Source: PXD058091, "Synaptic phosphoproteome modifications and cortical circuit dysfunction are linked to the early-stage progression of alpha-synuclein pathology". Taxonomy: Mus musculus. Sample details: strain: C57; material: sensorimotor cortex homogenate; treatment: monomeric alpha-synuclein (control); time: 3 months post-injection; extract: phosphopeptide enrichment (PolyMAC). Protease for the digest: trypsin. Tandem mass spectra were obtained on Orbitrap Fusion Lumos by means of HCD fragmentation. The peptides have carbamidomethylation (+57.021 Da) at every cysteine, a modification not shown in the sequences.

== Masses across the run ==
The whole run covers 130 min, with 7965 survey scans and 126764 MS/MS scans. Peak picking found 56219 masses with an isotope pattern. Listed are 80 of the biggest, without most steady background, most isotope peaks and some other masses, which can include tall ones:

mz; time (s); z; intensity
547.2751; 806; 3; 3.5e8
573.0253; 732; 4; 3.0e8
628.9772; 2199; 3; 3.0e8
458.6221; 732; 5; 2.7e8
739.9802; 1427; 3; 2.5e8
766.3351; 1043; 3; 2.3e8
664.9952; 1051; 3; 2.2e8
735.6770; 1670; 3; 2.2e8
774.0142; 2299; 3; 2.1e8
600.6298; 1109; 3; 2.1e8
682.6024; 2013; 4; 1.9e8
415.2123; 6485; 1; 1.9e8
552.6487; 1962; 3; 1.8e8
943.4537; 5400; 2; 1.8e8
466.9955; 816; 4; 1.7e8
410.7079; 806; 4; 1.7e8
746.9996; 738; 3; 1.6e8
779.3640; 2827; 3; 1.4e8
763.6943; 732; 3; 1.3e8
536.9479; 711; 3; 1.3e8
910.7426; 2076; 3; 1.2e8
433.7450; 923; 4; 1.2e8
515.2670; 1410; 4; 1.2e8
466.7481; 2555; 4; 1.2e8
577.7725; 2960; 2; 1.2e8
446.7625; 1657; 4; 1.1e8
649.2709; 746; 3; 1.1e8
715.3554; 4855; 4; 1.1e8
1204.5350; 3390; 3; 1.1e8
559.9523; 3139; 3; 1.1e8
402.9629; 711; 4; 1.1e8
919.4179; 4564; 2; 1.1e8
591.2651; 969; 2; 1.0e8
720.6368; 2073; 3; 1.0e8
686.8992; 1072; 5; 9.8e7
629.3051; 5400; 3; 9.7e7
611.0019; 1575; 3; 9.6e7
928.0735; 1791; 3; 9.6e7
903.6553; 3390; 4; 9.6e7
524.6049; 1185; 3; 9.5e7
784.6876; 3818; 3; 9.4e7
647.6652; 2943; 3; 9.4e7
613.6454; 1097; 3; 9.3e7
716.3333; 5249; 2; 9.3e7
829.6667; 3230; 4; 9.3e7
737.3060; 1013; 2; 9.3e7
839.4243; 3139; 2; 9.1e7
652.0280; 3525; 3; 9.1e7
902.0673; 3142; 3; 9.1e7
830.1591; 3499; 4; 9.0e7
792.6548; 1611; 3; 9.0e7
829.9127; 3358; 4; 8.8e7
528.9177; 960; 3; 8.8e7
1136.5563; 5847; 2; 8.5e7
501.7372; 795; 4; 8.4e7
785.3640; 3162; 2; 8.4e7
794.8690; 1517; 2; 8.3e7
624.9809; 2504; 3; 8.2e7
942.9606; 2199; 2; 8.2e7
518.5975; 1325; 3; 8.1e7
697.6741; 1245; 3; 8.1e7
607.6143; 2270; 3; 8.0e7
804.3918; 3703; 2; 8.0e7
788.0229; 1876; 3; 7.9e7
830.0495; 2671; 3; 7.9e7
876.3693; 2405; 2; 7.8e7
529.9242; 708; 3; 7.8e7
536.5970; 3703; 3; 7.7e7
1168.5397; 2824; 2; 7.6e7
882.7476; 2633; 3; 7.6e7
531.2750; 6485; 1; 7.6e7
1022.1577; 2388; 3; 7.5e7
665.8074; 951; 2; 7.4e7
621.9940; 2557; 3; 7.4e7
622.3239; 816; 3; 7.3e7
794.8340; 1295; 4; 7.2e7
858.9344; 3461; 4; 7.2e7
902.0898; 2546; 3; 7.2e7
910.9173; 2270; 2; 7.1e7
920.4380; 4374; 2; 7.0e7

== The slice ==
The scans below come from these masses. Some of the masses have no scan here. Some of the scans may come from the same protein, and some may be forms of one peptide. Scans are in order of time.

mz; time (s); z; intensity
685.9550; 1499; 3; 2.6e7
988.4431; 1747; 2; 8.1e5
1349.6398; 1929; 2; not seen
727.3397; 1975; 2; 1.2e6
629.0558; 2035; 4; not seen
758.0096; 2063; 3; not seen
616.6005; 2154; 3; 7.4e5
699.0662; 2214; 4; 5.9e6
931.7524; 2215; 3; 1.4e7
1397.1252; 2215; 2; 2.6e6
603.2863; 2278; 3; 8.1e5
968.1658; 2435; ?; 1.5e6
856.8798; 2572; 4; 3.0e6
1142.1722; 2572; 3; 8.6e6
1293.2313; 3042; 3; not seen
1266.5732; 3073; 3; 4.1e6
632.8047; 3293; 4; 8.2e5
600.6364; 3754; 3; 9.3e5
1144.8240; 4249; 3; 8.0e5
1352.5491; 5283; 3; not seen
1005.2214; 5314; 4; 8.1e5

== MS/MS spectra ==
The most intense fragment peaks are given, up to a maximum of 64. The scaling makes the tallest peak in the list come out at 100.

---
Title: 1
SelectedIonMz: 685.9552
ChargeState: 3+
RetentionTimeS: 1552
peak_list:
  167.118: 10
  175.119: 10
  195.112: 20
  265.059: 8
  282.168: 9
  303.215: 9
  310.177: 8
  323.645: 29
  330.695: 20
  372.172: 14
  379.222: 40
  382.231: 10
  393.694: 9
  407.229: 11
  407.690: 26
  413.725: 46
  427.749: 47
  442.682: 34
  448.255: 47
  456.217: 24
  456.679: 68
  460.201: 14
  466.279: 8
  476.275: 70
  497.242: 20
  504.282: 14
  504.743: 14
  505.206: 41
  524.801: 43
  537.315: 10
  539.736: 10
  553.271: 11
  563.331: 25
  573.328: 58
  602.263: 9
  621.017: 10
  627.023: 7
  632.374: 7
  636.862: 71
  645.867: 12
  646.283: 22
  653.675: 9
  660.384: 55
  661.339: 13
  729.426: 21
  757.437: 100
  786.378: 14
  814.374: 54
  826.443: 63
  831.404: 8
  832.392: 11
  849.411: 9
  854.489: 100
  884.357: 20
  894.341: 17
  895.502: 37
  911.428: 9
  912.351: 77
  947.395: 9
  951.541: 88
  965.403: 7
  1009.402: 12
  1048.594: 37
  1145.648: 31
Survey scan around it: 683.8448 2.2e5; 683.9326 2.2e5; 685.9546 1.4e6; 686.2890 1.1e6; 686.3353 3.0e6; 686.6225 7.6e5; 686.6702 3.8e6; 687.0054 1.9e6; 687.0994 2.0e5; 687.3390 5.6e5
Peak labels:
y2 +RK	303.215
y5 +TLD	632.374
y6 +P	729.426
y8++ +PS[Phospho]	497.242
y8-H3PO4	895.502
y8-H3PO4++	448.255
b9-H3PO4	965.403
Hits:
1. T[Phospho]SSKESS[Phospho]PVPS[Phospho]PTLDRK | 0.15
2. TS[Phospho]SKESS[Phospho]PVPS[Phospho]PTLDRK | 0.15
3. TSSKES[Phospho]S[Phospho]PVPS[Phospho]PTLDRK | 0.10
4. TSS[Phospho]KESS[Phospho]PVPS[Phospho]PTLDRK | 0.10
The fragments leave the site open.
Protein: Spectrin beta chain, non-erythrocytic 1 (Sptbn1, Q62261), if the peptide is right

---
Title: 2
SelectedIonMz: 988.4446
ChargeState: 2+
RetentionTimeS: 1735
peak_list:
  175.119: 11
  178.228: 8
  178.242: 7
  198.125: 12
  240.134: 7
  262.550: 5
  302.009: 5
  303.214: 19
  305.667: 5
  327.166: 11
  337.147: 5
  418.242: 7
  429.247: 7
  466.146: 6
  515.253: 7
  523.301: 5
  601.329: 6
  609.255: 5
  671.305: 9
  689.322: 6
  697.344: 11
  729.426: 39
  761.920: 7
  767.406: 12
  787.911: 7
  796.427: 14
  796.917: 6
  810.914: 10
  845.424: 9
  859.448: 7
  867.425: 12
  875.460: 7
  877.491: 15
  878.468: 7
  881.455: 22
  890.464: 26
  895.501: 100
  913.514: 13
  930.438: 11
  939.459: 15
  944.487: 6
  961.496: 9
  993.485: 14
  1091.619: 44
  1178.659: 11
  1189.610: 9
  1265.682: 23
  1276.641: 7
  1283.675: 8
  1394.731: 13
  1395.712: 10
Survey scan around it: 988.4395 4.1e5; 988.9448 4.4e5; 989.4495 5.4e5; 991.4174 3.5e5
Peak labels:
y2 +RK	303.214
y3 +D	418.242
y6 +PTL	729.426
y8 +PS[Phospho]	993.485
y10 +PV	1189.610
y11 +S	1276.641
y14++ +KES	810.914
y8-H3PO4	895.501
y10-H3PO4	1091.619
y11-H3PO4	1178.659
y12-H3PO4	1265.682
y13-H3PO4	1394.731
y14-H3PO4++	761.920
y15-H3PO4++	845.424
b5-H3PO4	515.253
b7-H3PO4	689.322
precursor-H3PO4++	939.459
Hits:
1. TSS[Phospho]KESSPVPS[Phospho]PTLDRK | 0.80
2. TS[Phospho]SKESSPVPS[Phospho]PTLDRK | 0.10
3. T[Phospho]SSKESSPVPS[Phospho]PTLDRK | 0.05
The fragments leave the site open.
Protein: Spectrin beta chain, non-erythrocytic 1 (Sptbn1, Q62261)

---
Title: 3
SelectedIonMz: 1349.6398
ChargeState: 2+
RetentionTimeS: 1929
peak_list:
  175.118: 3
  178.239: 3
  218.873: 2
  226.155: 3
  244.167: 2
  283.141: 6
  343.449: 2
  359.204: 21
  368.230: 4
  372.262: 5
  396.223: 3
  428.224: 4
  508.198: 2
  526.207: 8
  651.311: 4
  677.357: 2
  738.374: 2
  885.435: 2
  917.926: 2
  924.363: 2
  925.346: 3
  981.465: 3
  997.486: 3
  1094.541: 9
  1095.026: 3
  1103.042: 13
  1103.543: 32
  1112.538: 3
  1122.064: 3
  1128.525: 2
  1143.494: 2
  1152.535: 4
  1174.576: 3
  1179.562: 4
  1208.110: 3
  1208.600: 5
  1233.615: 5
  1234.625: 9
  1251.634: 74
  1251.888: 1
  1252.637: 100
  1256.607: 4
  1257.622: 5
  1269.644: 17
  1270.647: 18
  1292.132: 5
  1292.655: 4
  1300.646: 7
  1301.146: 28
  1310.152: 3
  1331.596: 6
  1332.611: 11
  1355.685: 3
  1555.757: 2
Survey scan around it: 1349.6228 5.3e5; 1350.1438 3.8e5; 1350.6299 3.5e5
Peak labels:
y2 +PK	244.167
y3 +K	372.262
y11	1128.525
y13 +GA	1256.607
y14 +V	1355.685
b4	283.141
b5 +L	396.223
b8 +PPS	677.357
y2-H2O	226.155
y9-NH3	997.486
y23-H3PO4++	1103.042
y23-NH3++	1143.494
y25-H3PO4++	1208.110
b13-H3PO4	1174.576
a5	368.230
precursor-H3PO4++	1300.646
y23-H3PO4++ M+1	1103.543
Hits:
1. GGAPLPPSGS[Phospho]KDQAVGAGGEFGGHDKPK | 0.70
2. GGAPLPPS[Phospho]GSKDQAVGAGGEFGGHDKPK | 0.20
The fragments leave the site open.
Protein: Vesicular inhibitory amino acid transporter (Slc32a1, O35633)

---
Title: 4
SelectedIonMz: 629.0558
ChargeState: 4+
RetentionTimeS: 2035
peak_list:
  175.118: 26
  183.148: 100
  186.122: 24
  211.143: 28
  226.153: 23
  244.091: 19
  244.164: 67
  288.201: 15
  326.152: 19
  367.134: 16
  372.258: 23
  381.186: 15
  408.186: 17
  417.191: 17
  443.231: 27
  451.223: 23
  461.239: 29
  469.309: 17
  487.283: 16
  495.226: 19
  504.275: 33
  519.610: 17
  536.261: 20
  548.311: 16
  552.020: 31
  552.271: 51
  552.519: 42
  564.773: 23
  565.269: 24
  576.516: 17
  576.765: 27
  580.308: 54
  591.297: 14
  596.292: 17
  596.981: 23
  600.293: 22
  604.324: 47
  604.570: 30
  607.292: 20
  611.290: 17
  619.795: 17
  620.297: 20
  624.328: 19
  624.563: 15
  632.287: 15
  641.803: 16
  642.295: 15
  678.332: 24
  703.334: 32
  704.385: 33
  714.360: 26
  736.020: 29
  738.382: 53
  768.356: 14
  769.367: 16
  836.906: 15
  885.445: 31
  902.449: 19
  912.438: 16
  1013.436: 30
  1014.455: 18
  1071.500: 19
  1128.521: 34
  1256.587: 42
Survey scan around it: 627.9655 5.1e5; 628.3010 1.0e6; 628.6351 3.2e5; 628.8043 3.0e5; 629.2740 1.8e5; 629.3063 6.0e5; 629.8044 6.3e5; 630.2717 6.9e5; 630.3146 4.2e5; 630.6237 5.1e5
Peak labels:
y2 +PK	244.164
y3 +K	372.258
y4 +D	487.283
y7 +GGH	738.382
y8 +F	885.445
y8++	443.231
y10 +GE	1071.500
y10++	536.261
y11 +G	1128.521
y11++	564.773
y12++ +A	600.293
y13 +G	1256.587
y14++ +V	678.332
y23+++	768.356
y23++++	576.516
b2 +PL	211.143
y2-H2O	226.153
y12-H2O++	591.297
y13-H2O++	619.795
y16-NH3++	769.367
b12-H3PO4++	580.308
b12-H2O++	620.297
a2	183.148
int GGE	244.091
int GGHD	367.134
int HDK	381.186
y11++ M+1	565.269
y23++++ M+1	576.765
Hits:
1. PLPPS[Phospho]GSKDQAVGAGGEFGGHDKPK | 0.45
2. PLPPSGS[Phospho]KDQAVGAGGEFGGHDKPK | 0.40
The fragments leave the site open.
Protein: Vesicular inhibitory amino acid transporter (Slc32a1, O35633)

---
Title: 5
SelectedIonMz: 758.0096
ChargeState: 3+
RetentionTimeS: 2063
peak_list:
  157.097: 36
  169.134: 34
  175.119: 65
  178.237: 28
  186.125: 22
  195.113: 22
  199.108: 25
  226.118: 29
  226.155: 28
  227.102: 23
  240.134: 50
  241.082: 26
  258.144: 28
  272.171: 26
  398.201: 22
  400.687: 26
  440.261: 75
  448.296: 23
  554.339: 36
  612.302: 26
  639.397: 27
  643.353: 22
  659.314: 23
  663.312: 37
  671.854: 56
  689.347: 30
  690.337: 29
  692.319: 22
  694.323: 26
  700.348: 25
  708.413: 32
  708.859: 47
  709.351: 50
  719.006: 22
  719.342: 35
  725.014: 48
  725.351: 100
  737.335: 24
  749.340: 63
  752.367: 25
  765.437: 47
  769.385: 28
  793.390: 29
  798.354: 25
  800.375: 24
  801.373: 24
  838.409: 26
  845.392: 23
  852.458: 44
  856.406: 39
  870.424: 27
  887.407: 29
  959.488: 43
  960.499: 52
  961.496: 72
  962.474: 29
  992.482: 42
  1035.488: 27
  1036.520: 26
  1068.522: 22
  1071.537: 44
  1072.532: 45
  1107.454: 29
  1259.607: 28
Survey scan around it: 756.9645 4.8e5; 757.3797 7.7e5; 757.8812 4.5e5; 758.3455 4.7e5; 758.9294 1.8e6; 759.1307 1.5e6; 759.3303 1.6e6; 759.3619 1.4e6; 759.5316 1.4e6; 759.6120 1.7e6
Peak labels:
y1 +R	175.119
y6	663.312
y7 +H	800.375
y7++	400.687
y8 +S	887.407
y12++	659.314
y13-NH3++	694.323
b7-H3PO4	769.385
b8-H3PO4	856.406
precursor-H3PO4+++	725.014
precursor-H3PO4+++ M+1	725.351
y7 M+1	801.373
Hits:
1. LRSVS[Phospho]EDSPLGYSHTEGNSR picked at isotope +1 | 0.30
2. LRS[Phospho]VSEDSPLGYSHTEGNSR picked at isotope +1 | 0.25
3. LRSVSEDS[Phospho]PLGYSHTEGNSR picked at isotope +1 | 0.15
The fragments leave the site open.
Protein: Probable ubiquitin carboxyl-terminal hydrolase MINDY-4 (Mindy4, Q3UQI9), if the peptide is right

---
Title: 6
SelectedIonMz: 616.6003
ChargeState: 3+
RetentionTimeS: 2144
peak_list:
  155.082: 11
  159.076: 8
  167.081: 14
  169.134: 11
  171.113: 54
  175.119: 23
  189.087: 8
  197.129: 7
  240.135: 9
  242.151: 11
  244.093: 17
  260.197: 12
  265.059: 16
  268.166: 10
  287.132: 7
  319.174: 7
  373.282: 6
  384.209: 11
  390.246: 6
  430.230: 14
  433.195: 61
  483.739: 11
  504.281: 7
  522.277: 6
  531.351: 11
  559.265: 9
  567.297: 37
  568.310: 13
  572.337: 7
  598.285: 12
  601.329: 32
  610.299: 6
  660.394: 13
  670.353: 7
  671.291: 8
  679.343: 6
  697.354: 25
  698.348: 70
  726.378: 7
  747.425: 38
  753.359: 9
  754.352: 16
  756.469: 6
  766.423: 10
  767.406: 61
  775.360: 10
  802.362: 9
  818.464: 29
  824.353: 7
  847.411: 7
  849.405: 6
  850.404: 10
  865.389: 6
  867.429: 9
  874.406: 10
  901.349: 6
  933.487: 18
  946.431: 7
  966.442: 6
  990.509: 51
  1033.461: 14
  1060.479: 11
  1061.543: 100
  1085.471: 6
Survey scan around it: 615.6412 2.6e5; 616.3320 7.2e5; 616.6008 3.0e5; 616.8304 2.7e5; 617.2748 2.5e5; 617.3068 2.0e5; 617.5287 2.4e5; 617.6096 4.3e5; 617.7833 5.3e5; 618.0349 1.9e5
Peak labels:
y1 +R	175.119
y4 +TLD	504.281
y5 +P	601.329
y7 +PS[Phospho]	865.389
y7++	433.195
b2 +TS	189.087
y6-H3PO4	670.353
y7-H3PO4	767.406
y7-H3PO4++	384.209
y8-H2O	946.431
Hits:
1. TSSKESS[Phospho]PVPS[Phospho]PTLDR | 0.70
2. TSSKES[Phospho]SPVPS[Phospho]PTLDR | 0.10
3. TSS[Phospho]KESSPVPS[Phospho]PTLDR | 0.05
The fragments leave the site open.
Protein: Spectrin beta chain, non-erythrocytic 1 (Sptbn1, Q62261)
Likely co-fragmented peptide: AVAGDASESALLK, charge 2, m/z 616.33; its peaks: b2 171.113, b3 242.151, y2 260.197, y3 373.282, y5 531.351, y6 660.394, y7 747.425, y8 818.464, y9 933.487, y10 990.509, y11 1061.543

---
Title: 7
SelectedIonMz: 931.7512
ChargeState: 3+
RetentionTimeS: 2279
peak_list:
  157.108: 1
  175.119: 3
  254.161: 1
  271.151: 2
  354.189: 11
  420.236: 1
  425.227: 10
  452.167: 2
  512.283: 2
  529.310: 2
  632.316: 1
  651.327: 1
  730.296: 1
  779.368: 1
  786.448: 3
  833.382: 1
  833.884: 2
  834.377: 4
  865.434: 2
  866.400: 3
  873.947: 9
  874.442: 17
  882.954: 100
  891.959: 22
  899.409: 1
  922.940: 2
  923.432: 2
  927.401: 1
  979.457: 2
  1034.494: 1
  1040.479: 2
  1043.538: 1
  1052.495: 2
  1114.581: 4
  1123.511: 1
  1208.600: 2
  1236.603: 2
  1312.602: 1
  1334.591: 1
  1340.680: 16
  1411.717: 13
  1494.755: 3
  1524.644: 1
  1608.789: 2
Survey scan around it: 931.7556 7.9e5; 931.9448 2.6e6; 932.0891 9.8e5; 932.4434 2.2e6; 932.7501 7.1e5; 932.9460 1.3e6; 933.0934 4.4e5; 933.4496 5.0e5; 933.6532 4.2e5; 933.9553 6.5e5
Peak labels:
y8	979.457
y13	1524.644
b2 +RP	254.161
b6	730.296
b4-H3PO4	420.236
b6-H3PO4	632.316
b15-H2O++	834.377
b20-H3PO4++	1123.511
Hits:
1. RPPS[Phospho]PDPNTKVSEEAESQQWDTSK | 0.90
Protein: Spectrin beta chain, non-erythrocytic 1 (Sptbn1, Q62261)

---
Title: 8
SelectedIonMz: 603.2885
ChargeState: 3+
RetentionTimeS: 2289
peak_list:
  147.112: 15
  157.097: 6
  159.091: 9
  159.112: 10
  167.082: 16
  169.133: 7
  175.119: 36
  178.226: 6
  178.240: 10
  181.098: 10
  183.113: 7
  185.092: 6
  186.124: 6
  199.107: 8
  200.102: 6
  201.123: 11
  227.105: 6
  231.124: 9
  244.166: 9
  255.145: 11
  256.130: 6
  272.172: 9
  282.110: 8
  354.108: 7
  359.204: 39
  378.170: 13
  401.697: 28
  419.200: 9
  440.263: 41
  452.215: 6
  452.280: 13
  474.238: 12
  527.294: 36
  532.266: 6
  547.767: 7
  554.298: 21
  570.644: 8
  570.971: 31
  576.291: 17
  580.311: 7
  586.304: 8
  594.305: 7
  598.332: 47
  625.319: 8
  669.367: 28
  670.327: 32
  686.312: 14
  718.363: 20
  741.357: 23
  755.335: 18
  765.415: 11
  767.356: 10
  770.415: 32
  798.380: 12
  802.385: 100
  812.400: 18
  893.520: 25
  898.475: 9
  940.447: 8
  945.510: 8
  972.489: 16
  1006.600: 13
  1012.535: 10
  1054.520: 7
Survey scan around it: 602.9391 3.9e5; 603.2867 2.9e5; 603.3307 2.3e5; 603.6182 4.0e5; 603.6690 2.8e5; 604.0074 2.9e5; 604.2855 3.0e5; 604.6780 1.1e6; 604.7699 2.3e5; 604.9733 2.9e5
Peak labels:
y1 +R	175.119
y2 +P	272.172
y4 +PA	440.263
y5 +S	527.294
y6 +A	598.332
y7 +A	669.367
y8 +T	770.415
y9 +Q	898.475
b3 +SVS[Phospho]	354.108
y2-NH3	255.145
b3-H3PO4	256.130
b8-H3PO4	741.357
b9-H3PO4	812.400
b10-H3PO4	940.447
a2	159.112
Hits:
1. SVS[Phospho]PPGYAAQTAASPAPR | 0.55
2. S[Phospho]VSPPGYAAQTAASPAPR | 0.40
The fragments leave the site open.
Protein: Adenylate cyclase type 5 (Adcy5, P84309)

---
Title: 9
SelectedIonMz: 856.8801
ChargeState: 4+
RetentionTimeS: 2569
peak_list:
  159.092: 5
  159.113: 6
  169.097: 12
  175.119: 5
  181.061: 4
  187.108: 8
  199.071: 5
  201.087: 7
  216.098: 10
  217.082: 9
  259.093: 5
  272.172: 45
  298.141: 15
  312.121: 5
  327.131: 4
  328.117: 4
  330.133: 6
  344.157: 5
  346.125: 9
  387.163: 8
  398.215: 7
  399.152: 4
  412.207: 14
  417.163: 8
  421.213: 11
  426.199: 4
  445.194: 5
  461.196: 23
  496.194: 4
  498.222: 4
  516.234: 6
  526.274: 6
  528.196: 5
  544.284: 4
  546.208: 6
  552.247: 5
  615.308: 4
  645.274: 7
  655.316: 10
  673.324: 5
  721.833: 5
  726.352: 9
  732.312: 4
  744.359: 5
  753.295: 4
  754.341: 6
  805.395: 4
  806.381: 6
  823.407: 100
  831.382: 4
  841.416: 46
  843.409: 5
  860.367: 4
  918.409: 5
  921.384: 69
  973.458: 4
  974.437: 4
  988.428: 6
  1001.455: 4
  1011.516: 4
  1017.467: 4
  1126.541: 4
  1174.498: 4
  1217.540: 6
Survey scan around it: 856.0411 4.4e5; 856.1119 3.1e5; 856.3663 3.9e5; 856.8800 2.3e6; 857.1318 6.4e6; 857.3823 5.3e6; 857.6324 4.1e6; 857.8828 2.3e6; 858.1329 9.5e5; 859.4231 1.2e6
Peak labels:
y1 +R	175.119
y2 +P	272.172
y4 +GS[Phospho]	496.194
y6 +EQ	753.295
y8 +PA	921.384
y8++	461.196
b2 +VS	187.108
b4 +EE	445.194
b5 +A	516.234
b6 +E	645.274
b7 +S	732.312
b8 +Q	860.367
b9 +Q	988.428
b10 +W	1174.498
y4-H3PO4	398.215
y5-H3PO4	526.274
y6-H3PO4	655.316
y7-H3PO4	726.352
y8-H3PO4	823.407
y8-H3PO4++	412.207
b2-H2O	169.097
b3-H2O	298.141
b5-H2O	498.222
a2	159.113
int SE-H2O	199.071
int EA	201.087
int SQ	216.098
int SE	217.082
int EE	259.093
int EEA-H2O	312.121
int SEE-H2O	328.117
int EEA	330.133
int SQQ	344.157
int SEE	346.125
int SQNG	387.163
int SEEA	417.163
int PAEQ	426.199
W immonium	159.092
Hits:
1. VSEEAESQQWDTSKGDQVSQNGLPAEQGS[Phospho]PR | 0.99
Protein: Spectrin beta chain, non-erythrocytic 1 (Sptbn1, Q62261)

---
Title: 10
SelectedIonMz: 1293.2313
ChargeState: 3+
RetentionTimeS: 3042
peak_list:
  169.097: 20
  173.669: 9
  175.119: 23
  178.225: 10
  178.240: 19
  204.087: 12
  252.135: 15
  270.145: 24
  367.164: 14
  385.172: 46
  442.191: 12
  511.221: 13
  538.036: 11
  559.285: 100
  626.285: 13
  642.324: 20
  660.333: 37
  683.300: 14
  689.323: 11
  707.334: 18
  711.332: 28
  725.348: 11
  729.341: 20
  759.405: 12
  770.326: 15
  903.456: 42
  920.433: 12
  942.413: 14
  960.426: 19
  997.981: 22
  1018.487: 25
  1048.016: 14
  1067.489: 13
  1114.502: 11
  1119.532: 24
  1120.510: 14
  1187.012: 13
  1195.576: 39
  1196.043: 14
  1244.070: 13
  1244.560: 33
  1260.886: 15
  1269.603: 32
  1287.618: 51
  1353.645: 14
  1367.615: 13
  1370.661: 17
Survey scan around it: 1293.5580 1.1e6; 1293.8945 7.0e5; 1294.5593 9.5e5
Peak labels:
y1 +R	175.119
y5	559.285
y6 +T	660.333
y7 +V	759.405
y9 +GS	903.456
y10 +D	1018.487
y11 +T	1119.532
y13 +PA	1287.618
b11	960.426
y6-H2O	642.324
y13-H2O	1269.603
y14-H3PO4	1370.661
y23-NH3++	1187.012
b7-H2O	626.285
b8-H2O	683.300
b9-H2O	770.326
b11-H2O	942.413
int PA	169.097
int ATP-H2O	252.135
int ATP	270.145
int PATD	385.172
int PATDG	442.191
Hits:
1. SATPATDGSATPATDGSVT[Phospho]PATDGSIT[Phospho]PATDGSVTPATDR | 0.30
2. SAT[Phospho]PATDGSATPATDGSVTPATDGSIT[Phospho]PATDGSVTPATDR | 0.15
3. SATPATDGSATPATDGS[Phospho]VTPATDGSIT[Phospho]PATDGSVTPATDR | 0.10
4. S[Phospho]ATPATDGSATPATDGSVTPATDGSIT[Phospho]PATDGSVTPATDR | 0.10
The fragments leave the site open.
Protein: CaM kinase-like vesicle-associated protein (Camkv, Q3UHL1), if the peptide is right

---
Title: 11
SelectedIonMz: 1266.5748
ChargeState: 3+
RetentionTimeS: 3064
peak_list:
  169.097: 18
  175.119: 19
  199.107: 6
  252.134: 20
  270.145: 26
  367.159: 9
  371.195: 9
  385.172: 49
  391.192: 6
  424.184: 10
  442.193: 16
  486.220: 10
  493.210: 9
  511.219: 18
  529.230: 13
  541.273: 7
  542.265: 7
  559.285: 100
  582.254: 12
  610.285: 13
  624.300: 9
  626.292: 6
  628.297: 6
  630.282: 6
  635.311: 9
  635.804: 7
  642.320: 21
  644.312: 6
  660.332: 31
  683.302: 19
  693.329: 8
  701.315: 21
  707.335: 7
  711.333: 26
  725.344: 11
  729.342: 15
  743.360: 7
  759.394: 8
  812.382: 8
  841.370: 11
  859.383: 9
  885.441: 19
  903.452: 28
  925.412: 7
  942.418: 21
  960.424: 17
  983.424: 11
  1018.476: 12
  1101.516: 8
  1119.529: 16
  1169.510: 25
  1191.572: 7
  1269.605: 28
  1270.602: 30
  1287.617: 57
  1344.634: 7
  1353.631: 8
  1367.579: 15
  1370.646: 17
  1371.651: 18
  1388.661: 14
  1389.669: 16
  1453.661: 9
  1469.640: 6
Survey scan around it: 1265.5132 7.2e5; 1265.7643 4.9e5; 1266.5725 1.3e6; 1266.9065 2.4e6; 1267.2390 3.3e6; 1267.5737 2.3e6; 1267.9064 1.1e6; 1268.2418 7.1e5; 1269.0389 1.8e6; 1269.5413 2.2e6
Peak labels:
y1 +R	175.119
y3 +TD	391.192
y5 +PA	559.285
y6 +T	660.332
y7 +V	759.394
y9 +GS	903.452
y10 +D	1018.476
y11 +T	1119.529
y13 +PA	1287.617
y13++	644.312
y14 +T	1388.661
b8	701.315
b10 +SA	859.383
b11 +T	960.424
y5-H2O	541.273
y5-NH3	542.265
y6-H2O	642.320
y7-H2O++	371.195
y9-H2O	885.441
y11-H2O	1101.516
y13-H2O	1269.605
y13-NH3	1270.602
y13-H2O++	635.311
y13-NH3++	635.804
y14-H2O	1370.646
y14-NH3	1371.651
b8-H2O	683.302
b10-H2O	841.370
b11-H2O	942.418
int PA	169.097
int TP	199.107
int ATP-H2O	252.134
int ATP	270.145
int PATD	385.172
int PATDG	442.193
y14 M+1	1389.669
Hits:
1. SATPATDGSATPATDGSVT[Phospho]PATDGSITPATDGSVTPATDR | 0.45
2. SATPATDGSATPATDGS[Phospho]VTPATDGSITPATDGSVTPATDR | 0.15
3. SATPATDGSATPAT[Phospho]DGSVTPATDGSITPATDGSVTPATDR | 0.10
4. SATPATDGSATPATDGSVTPATDGS[Phospho]ITPATDGSVTPATDR | 0.10
The fragments leave the site open.
Protein: CaM kinase-like vesicle-associated protein (Camkv, Q3UHL1), if the peptide is right

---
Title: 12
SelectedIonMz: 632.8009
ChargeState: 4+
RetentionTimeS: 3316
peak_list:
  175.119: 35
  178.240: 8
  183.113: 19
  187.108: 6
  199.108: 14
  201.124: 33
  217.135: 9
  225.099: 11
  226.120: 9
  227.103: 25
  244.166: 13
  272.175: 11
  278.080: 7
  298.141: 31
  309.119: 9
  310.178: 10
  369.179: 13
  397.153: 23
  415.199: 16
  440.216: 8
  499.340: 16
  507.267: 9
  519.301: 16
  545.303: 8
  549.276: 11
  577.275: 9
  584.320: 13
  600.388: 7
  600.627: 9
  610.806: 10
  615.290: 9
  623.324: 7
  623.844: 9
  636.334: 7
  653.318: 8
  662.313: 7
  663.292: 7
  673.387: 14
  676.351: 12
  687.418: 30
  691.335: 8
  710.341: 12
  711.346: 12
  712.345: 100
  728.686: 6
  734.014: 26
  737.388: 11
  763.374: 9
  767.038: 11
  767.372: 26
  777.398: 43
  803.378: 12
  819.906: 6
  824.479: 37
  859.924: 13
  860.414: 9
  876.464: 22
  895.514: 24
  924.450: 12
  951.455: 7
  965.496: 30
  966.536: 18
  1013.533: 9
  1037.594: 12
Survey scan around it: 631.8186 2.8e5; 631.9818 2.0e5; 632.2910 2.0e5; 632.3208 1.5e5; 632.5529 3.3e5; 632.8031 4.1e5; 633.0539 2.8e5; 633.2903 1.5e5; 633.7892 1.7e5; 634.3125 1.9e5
Peak labels:
y1 +R	175.119
y4 +LQE	545.303
y5 +M	676.351
y6 +T	777.398
y7 +V	876.464
y8 +H	1013.533
y8++	507.267
y10++ +YE	653.318
y13++ +GQD	803.378
y14++ +L	859.924
y15++ +E	924.450
y16+++ +H	662.313
y17+++ +S	691.335
y18+++ +G	710.341
y19+++ +A	734.014
y20+++ +V	767.038
y3-NH3	415.199
b3-H2O	310.178
a2	201.124
y20+++ M+1	767.372
Hits:
1. EVVAGSHELGQDYEHVTMLQER picked at isotope +1 | 0.85
Protein: Spectrin beta chain, non-erythrocytic 1 (Sptbn1, Q62261)

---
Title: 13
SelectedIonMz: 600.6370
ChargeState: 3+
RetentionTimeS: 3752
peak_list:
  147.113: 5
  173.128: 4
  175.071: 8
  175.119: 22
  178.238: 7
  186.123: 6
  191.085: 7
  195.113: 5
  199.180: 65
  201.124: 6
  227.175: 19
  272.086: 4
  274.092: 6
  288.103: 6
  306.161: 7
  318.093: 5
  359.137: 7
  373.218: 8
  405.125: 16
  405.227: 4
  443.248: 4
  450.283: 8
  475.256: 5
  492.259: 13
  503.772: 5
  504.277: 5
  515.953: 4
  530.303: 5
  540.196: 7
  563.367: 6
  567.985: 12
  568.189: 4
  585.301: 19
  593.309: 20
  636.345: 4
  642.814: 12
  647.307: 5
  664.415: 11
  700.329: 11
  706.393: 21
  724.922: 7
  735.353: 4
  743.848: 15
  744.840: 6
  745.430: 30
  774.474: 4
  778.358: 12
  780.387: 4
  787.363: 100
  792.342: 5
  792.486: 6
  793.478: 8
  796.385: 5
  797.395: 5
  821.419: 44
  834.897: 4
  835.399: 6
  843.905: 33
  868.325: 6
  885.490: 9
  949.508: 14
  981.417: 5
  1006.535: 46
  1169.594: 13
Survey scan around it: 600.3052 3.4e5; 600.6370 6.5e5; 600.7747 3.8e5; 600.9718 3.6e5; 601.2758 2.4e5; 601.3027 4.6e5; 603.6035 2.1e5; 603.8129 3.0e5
Peak labels:
y1 +R	175.119
y2 +M	306.161
y3 +V	405.227
y4 +S	492.259
y5 +T	593.309
y6 +L	706.393
y7 +D	821.419
y8 +K	949.508
y8++	475.256
y9 +G	1006.535
y9++	503.772
y10 +Y	1169.594
y10++	585.301
y11++ +D	642.814
y12++ +D	700.329
y13++ +S	743.848
y14++ +S	787.363
y15++ +L	843.905
b2 +IL	227.175
y14-H2O++	778.358
y15-H2O++	834.897
y15-NH3++	835.399
a2	199.180
int LS-CO	173.128
int SS	175.071
int GK	186.123
int LS	201.124
int SDD	318.093
int SSDD	405.125
y9++ M+1	504.277
Hits:
1. ILSSDDYGKDLTSVMR | 0.99
Protein: Spectrin beta chain, non-erythrocytic 1 (Sptbn1, Q62261)

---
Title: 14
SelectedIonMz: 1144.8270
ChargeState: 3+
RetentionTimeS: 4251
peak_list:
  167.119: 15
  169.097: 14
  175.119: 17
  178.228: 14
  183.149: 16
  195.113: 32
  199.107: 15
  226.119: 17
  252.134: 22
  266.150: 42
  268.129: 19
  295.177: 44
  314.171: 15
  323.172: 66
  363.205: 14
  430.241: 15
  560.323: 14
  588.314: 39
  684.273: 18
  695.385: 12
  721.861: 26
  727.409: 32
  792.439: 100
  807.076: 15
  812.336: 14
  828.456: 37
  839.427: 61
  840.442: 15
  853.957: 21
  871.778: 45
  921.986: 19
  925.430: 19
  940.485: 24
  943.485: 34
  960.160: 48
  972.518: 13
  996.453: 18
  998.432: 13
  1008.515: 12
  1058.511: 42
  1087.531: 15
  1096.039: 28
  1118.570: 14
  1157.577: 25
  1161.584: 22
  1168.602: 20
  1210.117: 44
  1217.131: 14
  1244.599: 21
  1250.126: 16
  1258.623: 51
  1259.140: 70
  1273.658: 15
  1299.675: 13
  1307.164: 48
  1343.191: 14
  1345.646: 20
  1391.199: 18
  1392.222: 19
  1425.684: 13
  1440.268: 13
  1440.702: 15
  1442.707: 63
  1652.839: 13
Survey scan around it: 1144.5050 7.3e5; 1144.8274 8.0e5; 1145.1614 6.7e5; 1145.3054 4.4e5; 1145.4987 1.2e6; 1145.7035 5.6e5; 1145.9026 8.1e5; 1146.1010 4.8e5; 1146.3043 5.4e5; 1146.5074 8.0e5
Peak labels:
y1 +R	175.119
y6	727.409
y7 +T	828.456
y8 +D	943.485
y9 +D	1058.511
y10 +V	1157.577
y11 +S	1244.599
y12 +T	1345.646
y13 +P	1442.707
y13++	721.861
y15 +PL	1652.839
y13-NH3	1425.684
b3-H2O	268.129
Hits:
1. LDGETAS[Phospho]DSES[Phospho]RAETAPLPTSVDDTPEVLNR | 0.15
2. LDGETAS[Phospho]DS[Phospho]ESRAETAPLPTSVDDTPEVLNR | 0.15
3. LDGET[Phospho]ASDS[Phospho]ESRAETAPLPTSVDDTPEVLNR | 0.10
4. LDGET[Phospho]ASDSES[Phospho]RAETAPLPTSVDDTPEVLNR | 0.10
The fragments leave the site open.
Protein: Phosphatidate cytidylyltransferase 2 (Cds2, Q99L43), if the peptide is right

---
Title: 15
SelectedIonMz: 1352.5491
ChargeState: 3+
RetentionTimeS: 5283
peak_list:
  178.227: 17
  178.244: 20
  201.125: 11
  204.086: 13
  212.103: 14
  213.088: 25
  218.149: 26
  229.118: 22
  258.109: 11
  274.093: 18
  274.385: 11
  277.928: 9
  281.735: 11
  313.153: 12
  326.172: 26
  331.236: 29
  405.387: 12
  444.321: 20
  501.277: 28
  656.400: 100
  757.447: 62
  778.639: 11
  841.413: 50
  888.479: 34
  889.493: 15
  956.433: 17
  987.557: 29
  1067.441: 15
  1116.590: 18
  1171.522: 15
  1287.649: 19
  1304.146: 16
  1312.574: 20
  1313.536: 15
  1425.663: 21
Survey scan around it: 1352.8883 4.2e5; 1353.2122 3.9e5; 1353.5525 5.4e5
Peak labels:
y2 +AK	218.149
y3 +L	331.236
y4 +I	444.321
y6 +PD	656.400
y7 +T	757.447
y8 +M	888.479
y9 +V	987.557
y10 +E	1116.590
y12 +GN	1287.649
b2 +ID	229.118
b11	1312.574
b12 +I	1425.663
a2	201.125
int PN	212.103
int PD	213.088
int PNT	313.153
int PDI	326.172
Hits:
1. IDEPNTPYHNMIGDDEDAYS[Phospho]DS[Phospho]EGNEVMTPDILAK | 0.30
2. IDEPNTPYHNMIGDDEDAY[Phospho]S[Phospho]DSEGNEVMTPDILAK | 0.20
3. IDEPNTPYHNMIGDDEDAY[Phospho]SDS[Phospho]EGNEVMTPDILAK | 0.10
4. IDEPNT[Phospho]PYHNMIGDDEDAYS[Phospho]DSEGNEVMTPDILAK | 0.10
The fragments leave the site open.
Protein: Protein phosphatase inhibitor 2 (Ppp1r2, Q9DCL8), if the peptide is right

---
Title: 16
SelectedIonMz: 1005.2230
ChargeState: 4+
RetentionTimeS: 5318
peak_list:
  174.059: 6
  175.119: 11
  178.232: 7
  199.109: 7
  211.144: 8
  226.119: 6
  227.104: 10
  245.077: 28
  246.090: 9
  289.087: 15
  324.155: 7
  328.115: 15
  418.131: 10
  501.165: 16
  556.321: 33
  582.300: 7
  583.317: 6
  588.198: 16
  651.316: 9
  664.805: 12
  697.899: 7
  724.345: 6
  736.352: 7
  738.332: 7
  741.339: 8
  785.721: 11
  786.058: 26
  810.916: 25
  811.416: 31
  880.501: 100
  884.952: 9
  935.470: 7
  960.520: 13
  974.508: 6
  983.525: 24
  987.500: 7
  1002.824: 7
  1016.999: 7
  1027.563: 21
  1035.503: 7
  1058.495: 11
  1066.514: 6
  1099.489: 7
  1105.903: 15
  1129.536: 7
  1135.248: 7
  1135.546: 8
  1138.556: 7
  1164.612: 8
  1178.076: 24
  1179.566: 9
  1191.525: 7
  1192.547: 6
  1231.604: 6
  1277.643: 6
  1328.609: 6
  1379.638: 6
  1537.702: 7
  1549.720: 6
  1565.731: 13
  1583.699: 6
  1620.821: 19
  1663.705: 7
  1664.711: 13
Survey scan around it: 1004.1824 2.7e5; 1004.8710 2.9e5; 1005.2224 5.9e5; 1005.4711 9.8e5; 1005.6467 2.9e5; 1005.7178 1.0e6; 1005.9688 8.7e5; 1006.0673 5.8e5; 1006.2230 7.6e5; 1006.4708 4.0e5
Peak labels:
y1 +R	175.119
y6	556.321
y9 +PQV	880.501
y10 +F	1027.563
y11 +H	1164.612
y17	1620.821
y17++	810.916
y22++	1129.536
y23++ +P	1178.076
y23+++	785.721
y25++ +AQ	1277.643
b1 +[Acetyl]-M	174.059
b2 +D	289.087
b3 +E	418.131
b14	1663.705
b4-H2O	501.165
b5-H2O	588.198
b14-H3PO4	1565.731
int PE-CO	199.109
int PL	211.144
int QP	226.119
int PE	227.104
int DE	245.077
int PPE	324.155
int PERAQ	582.300
y23+++ M+1	786.058
y17++ M+1	811.416
b14 M+1	1664.711
Hits:
1. [Acetyl]-MDETSPLVS[Phospho]PERAQPPEYTFPSGSGAHFPQVPGGAVR | 0.35
2. [Acetyl]-MDETS[Phospho]PLVSPERAQPPEYTFPSGSGAHFPQVPGGAVR | 0.30
3. [Acetyl]-MDET[Phospho]SPLVSPERAQPPEYTFPSGSGAHFPQVPGGAVR | 0.20
The fragments leave the site open.
Protein: Phosphatidylinositol 4-kinase type 2-alpha (Pi4k2a, Q2TBE6)

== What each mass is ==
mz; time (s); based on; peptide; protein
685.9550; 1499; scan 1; T[Phospho]SSKESS[Phospho]PVPS[Phospho]PTLDRK (only a guess); Sptbn1, if the peptide is right
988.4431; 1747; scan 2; TSS[Phospho]KESSPVPS[Phospho]PTLDRK (site uncertain); Sptbn1
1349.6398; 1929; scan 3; GGAPLPPSGS[Phospho]KDQAVGAGGEFGGHDKPK (site uncertain); Slc32a1
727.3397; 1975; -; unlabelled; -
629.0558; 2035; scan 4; PLPPS[Phospho]GSKDQAVGAGGEFGGHDKPK (site uncertain); Slc32a1
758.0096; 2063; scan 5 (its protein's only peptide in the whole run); LRSVS[Phospho]EDSPLGYSHTEGNSR picked at isotope +1 (only a guess); Mindy4, if the peptide is right (rests on one peptide)
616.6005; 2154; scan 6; TSSKESS[Phospho]PVPS[Phospho]PTLDR (site uncertain); Sptbn1
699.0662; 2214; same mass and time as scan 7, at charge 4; RPPS[Phospho]PDPNTKVSEEAESQQWDTSK; Sptbn1
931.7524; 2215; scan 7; RPPS[Phospho]PDPNTKVSEEAESQQWDTSK; Sptbn1
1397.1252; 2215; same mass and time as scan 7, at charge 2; RPPS[Phospho]PDPNTKVSEEAESQQWDTSK; Sptbn1
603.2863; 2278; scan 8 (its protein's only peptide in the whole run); SVS[Phospho]PPGYAAQTAASPAPR (site uncertain); Adcy5 (rests on one peptide)
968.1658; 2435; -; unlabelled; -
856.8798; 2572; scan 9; VSEEAESQQWDTSKGDQVSQNGLPAEQGS[Phospho]PR; Sptbn1
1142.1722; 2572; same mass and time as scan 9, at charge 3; VSEEAESQQWDTSKGDQVSQNGLPAEQGS[Phospho]PR; Sptbn1
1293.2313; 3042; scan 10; SATPATDGSATPATDGSVT[Phospho]PATDGSIT[Phospho]PATDGSVTPATDR (only a guess); Camkv, if the peptide is right
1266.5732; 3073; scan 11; SATPATDGSATPATDGSVT[Phospho]PATDGSITPATDGSVTPATDR (only a guess); Camkv, if the peptide is right
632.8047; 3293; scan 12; EVVAGSHELGQDYEHVTMLQER picked at isotope +1; Sptbn1
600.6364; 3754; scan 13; ILSSDDYGKDLTSVMR; Sptbn1
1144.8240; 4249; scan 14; LDGETAS[Phospho]DSES[Phospho]RAETAPLPTSVDDTPEVLNR (only a guess); Cds2, if the peptide is right
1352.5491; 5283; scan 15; IDEPNTPYHNMIGDDEDAYS[Phospho]DS[Phospho]EGNEVMTPDILAK (only a guess); Ppp1r2, if the peptide is right
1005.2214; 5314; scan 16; [Acetyl]-MDETSPLVS[Phospho]PERAQPPEYTFPSGSGAHFPQVPGGAVR (site uncertain); Pi4k2a

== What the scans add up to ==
- Scans 2, 6, 7, 9, 12 and 13: 6 peptides of Spectrin beta chain, non-erythrocytic 1 (Sptbn1, Q62261). These scans cover residues 660-675, 1718-1739, 2099-2139 and 2158-2174 of its 2363 residues. Scan 1 may belong here too.
- Scans 3 and 4: 2 peptides of Vesicular inhibitory amino acid transporter (Slc32a1, O35633). These scans cover residues 88-115 of its 525 residues.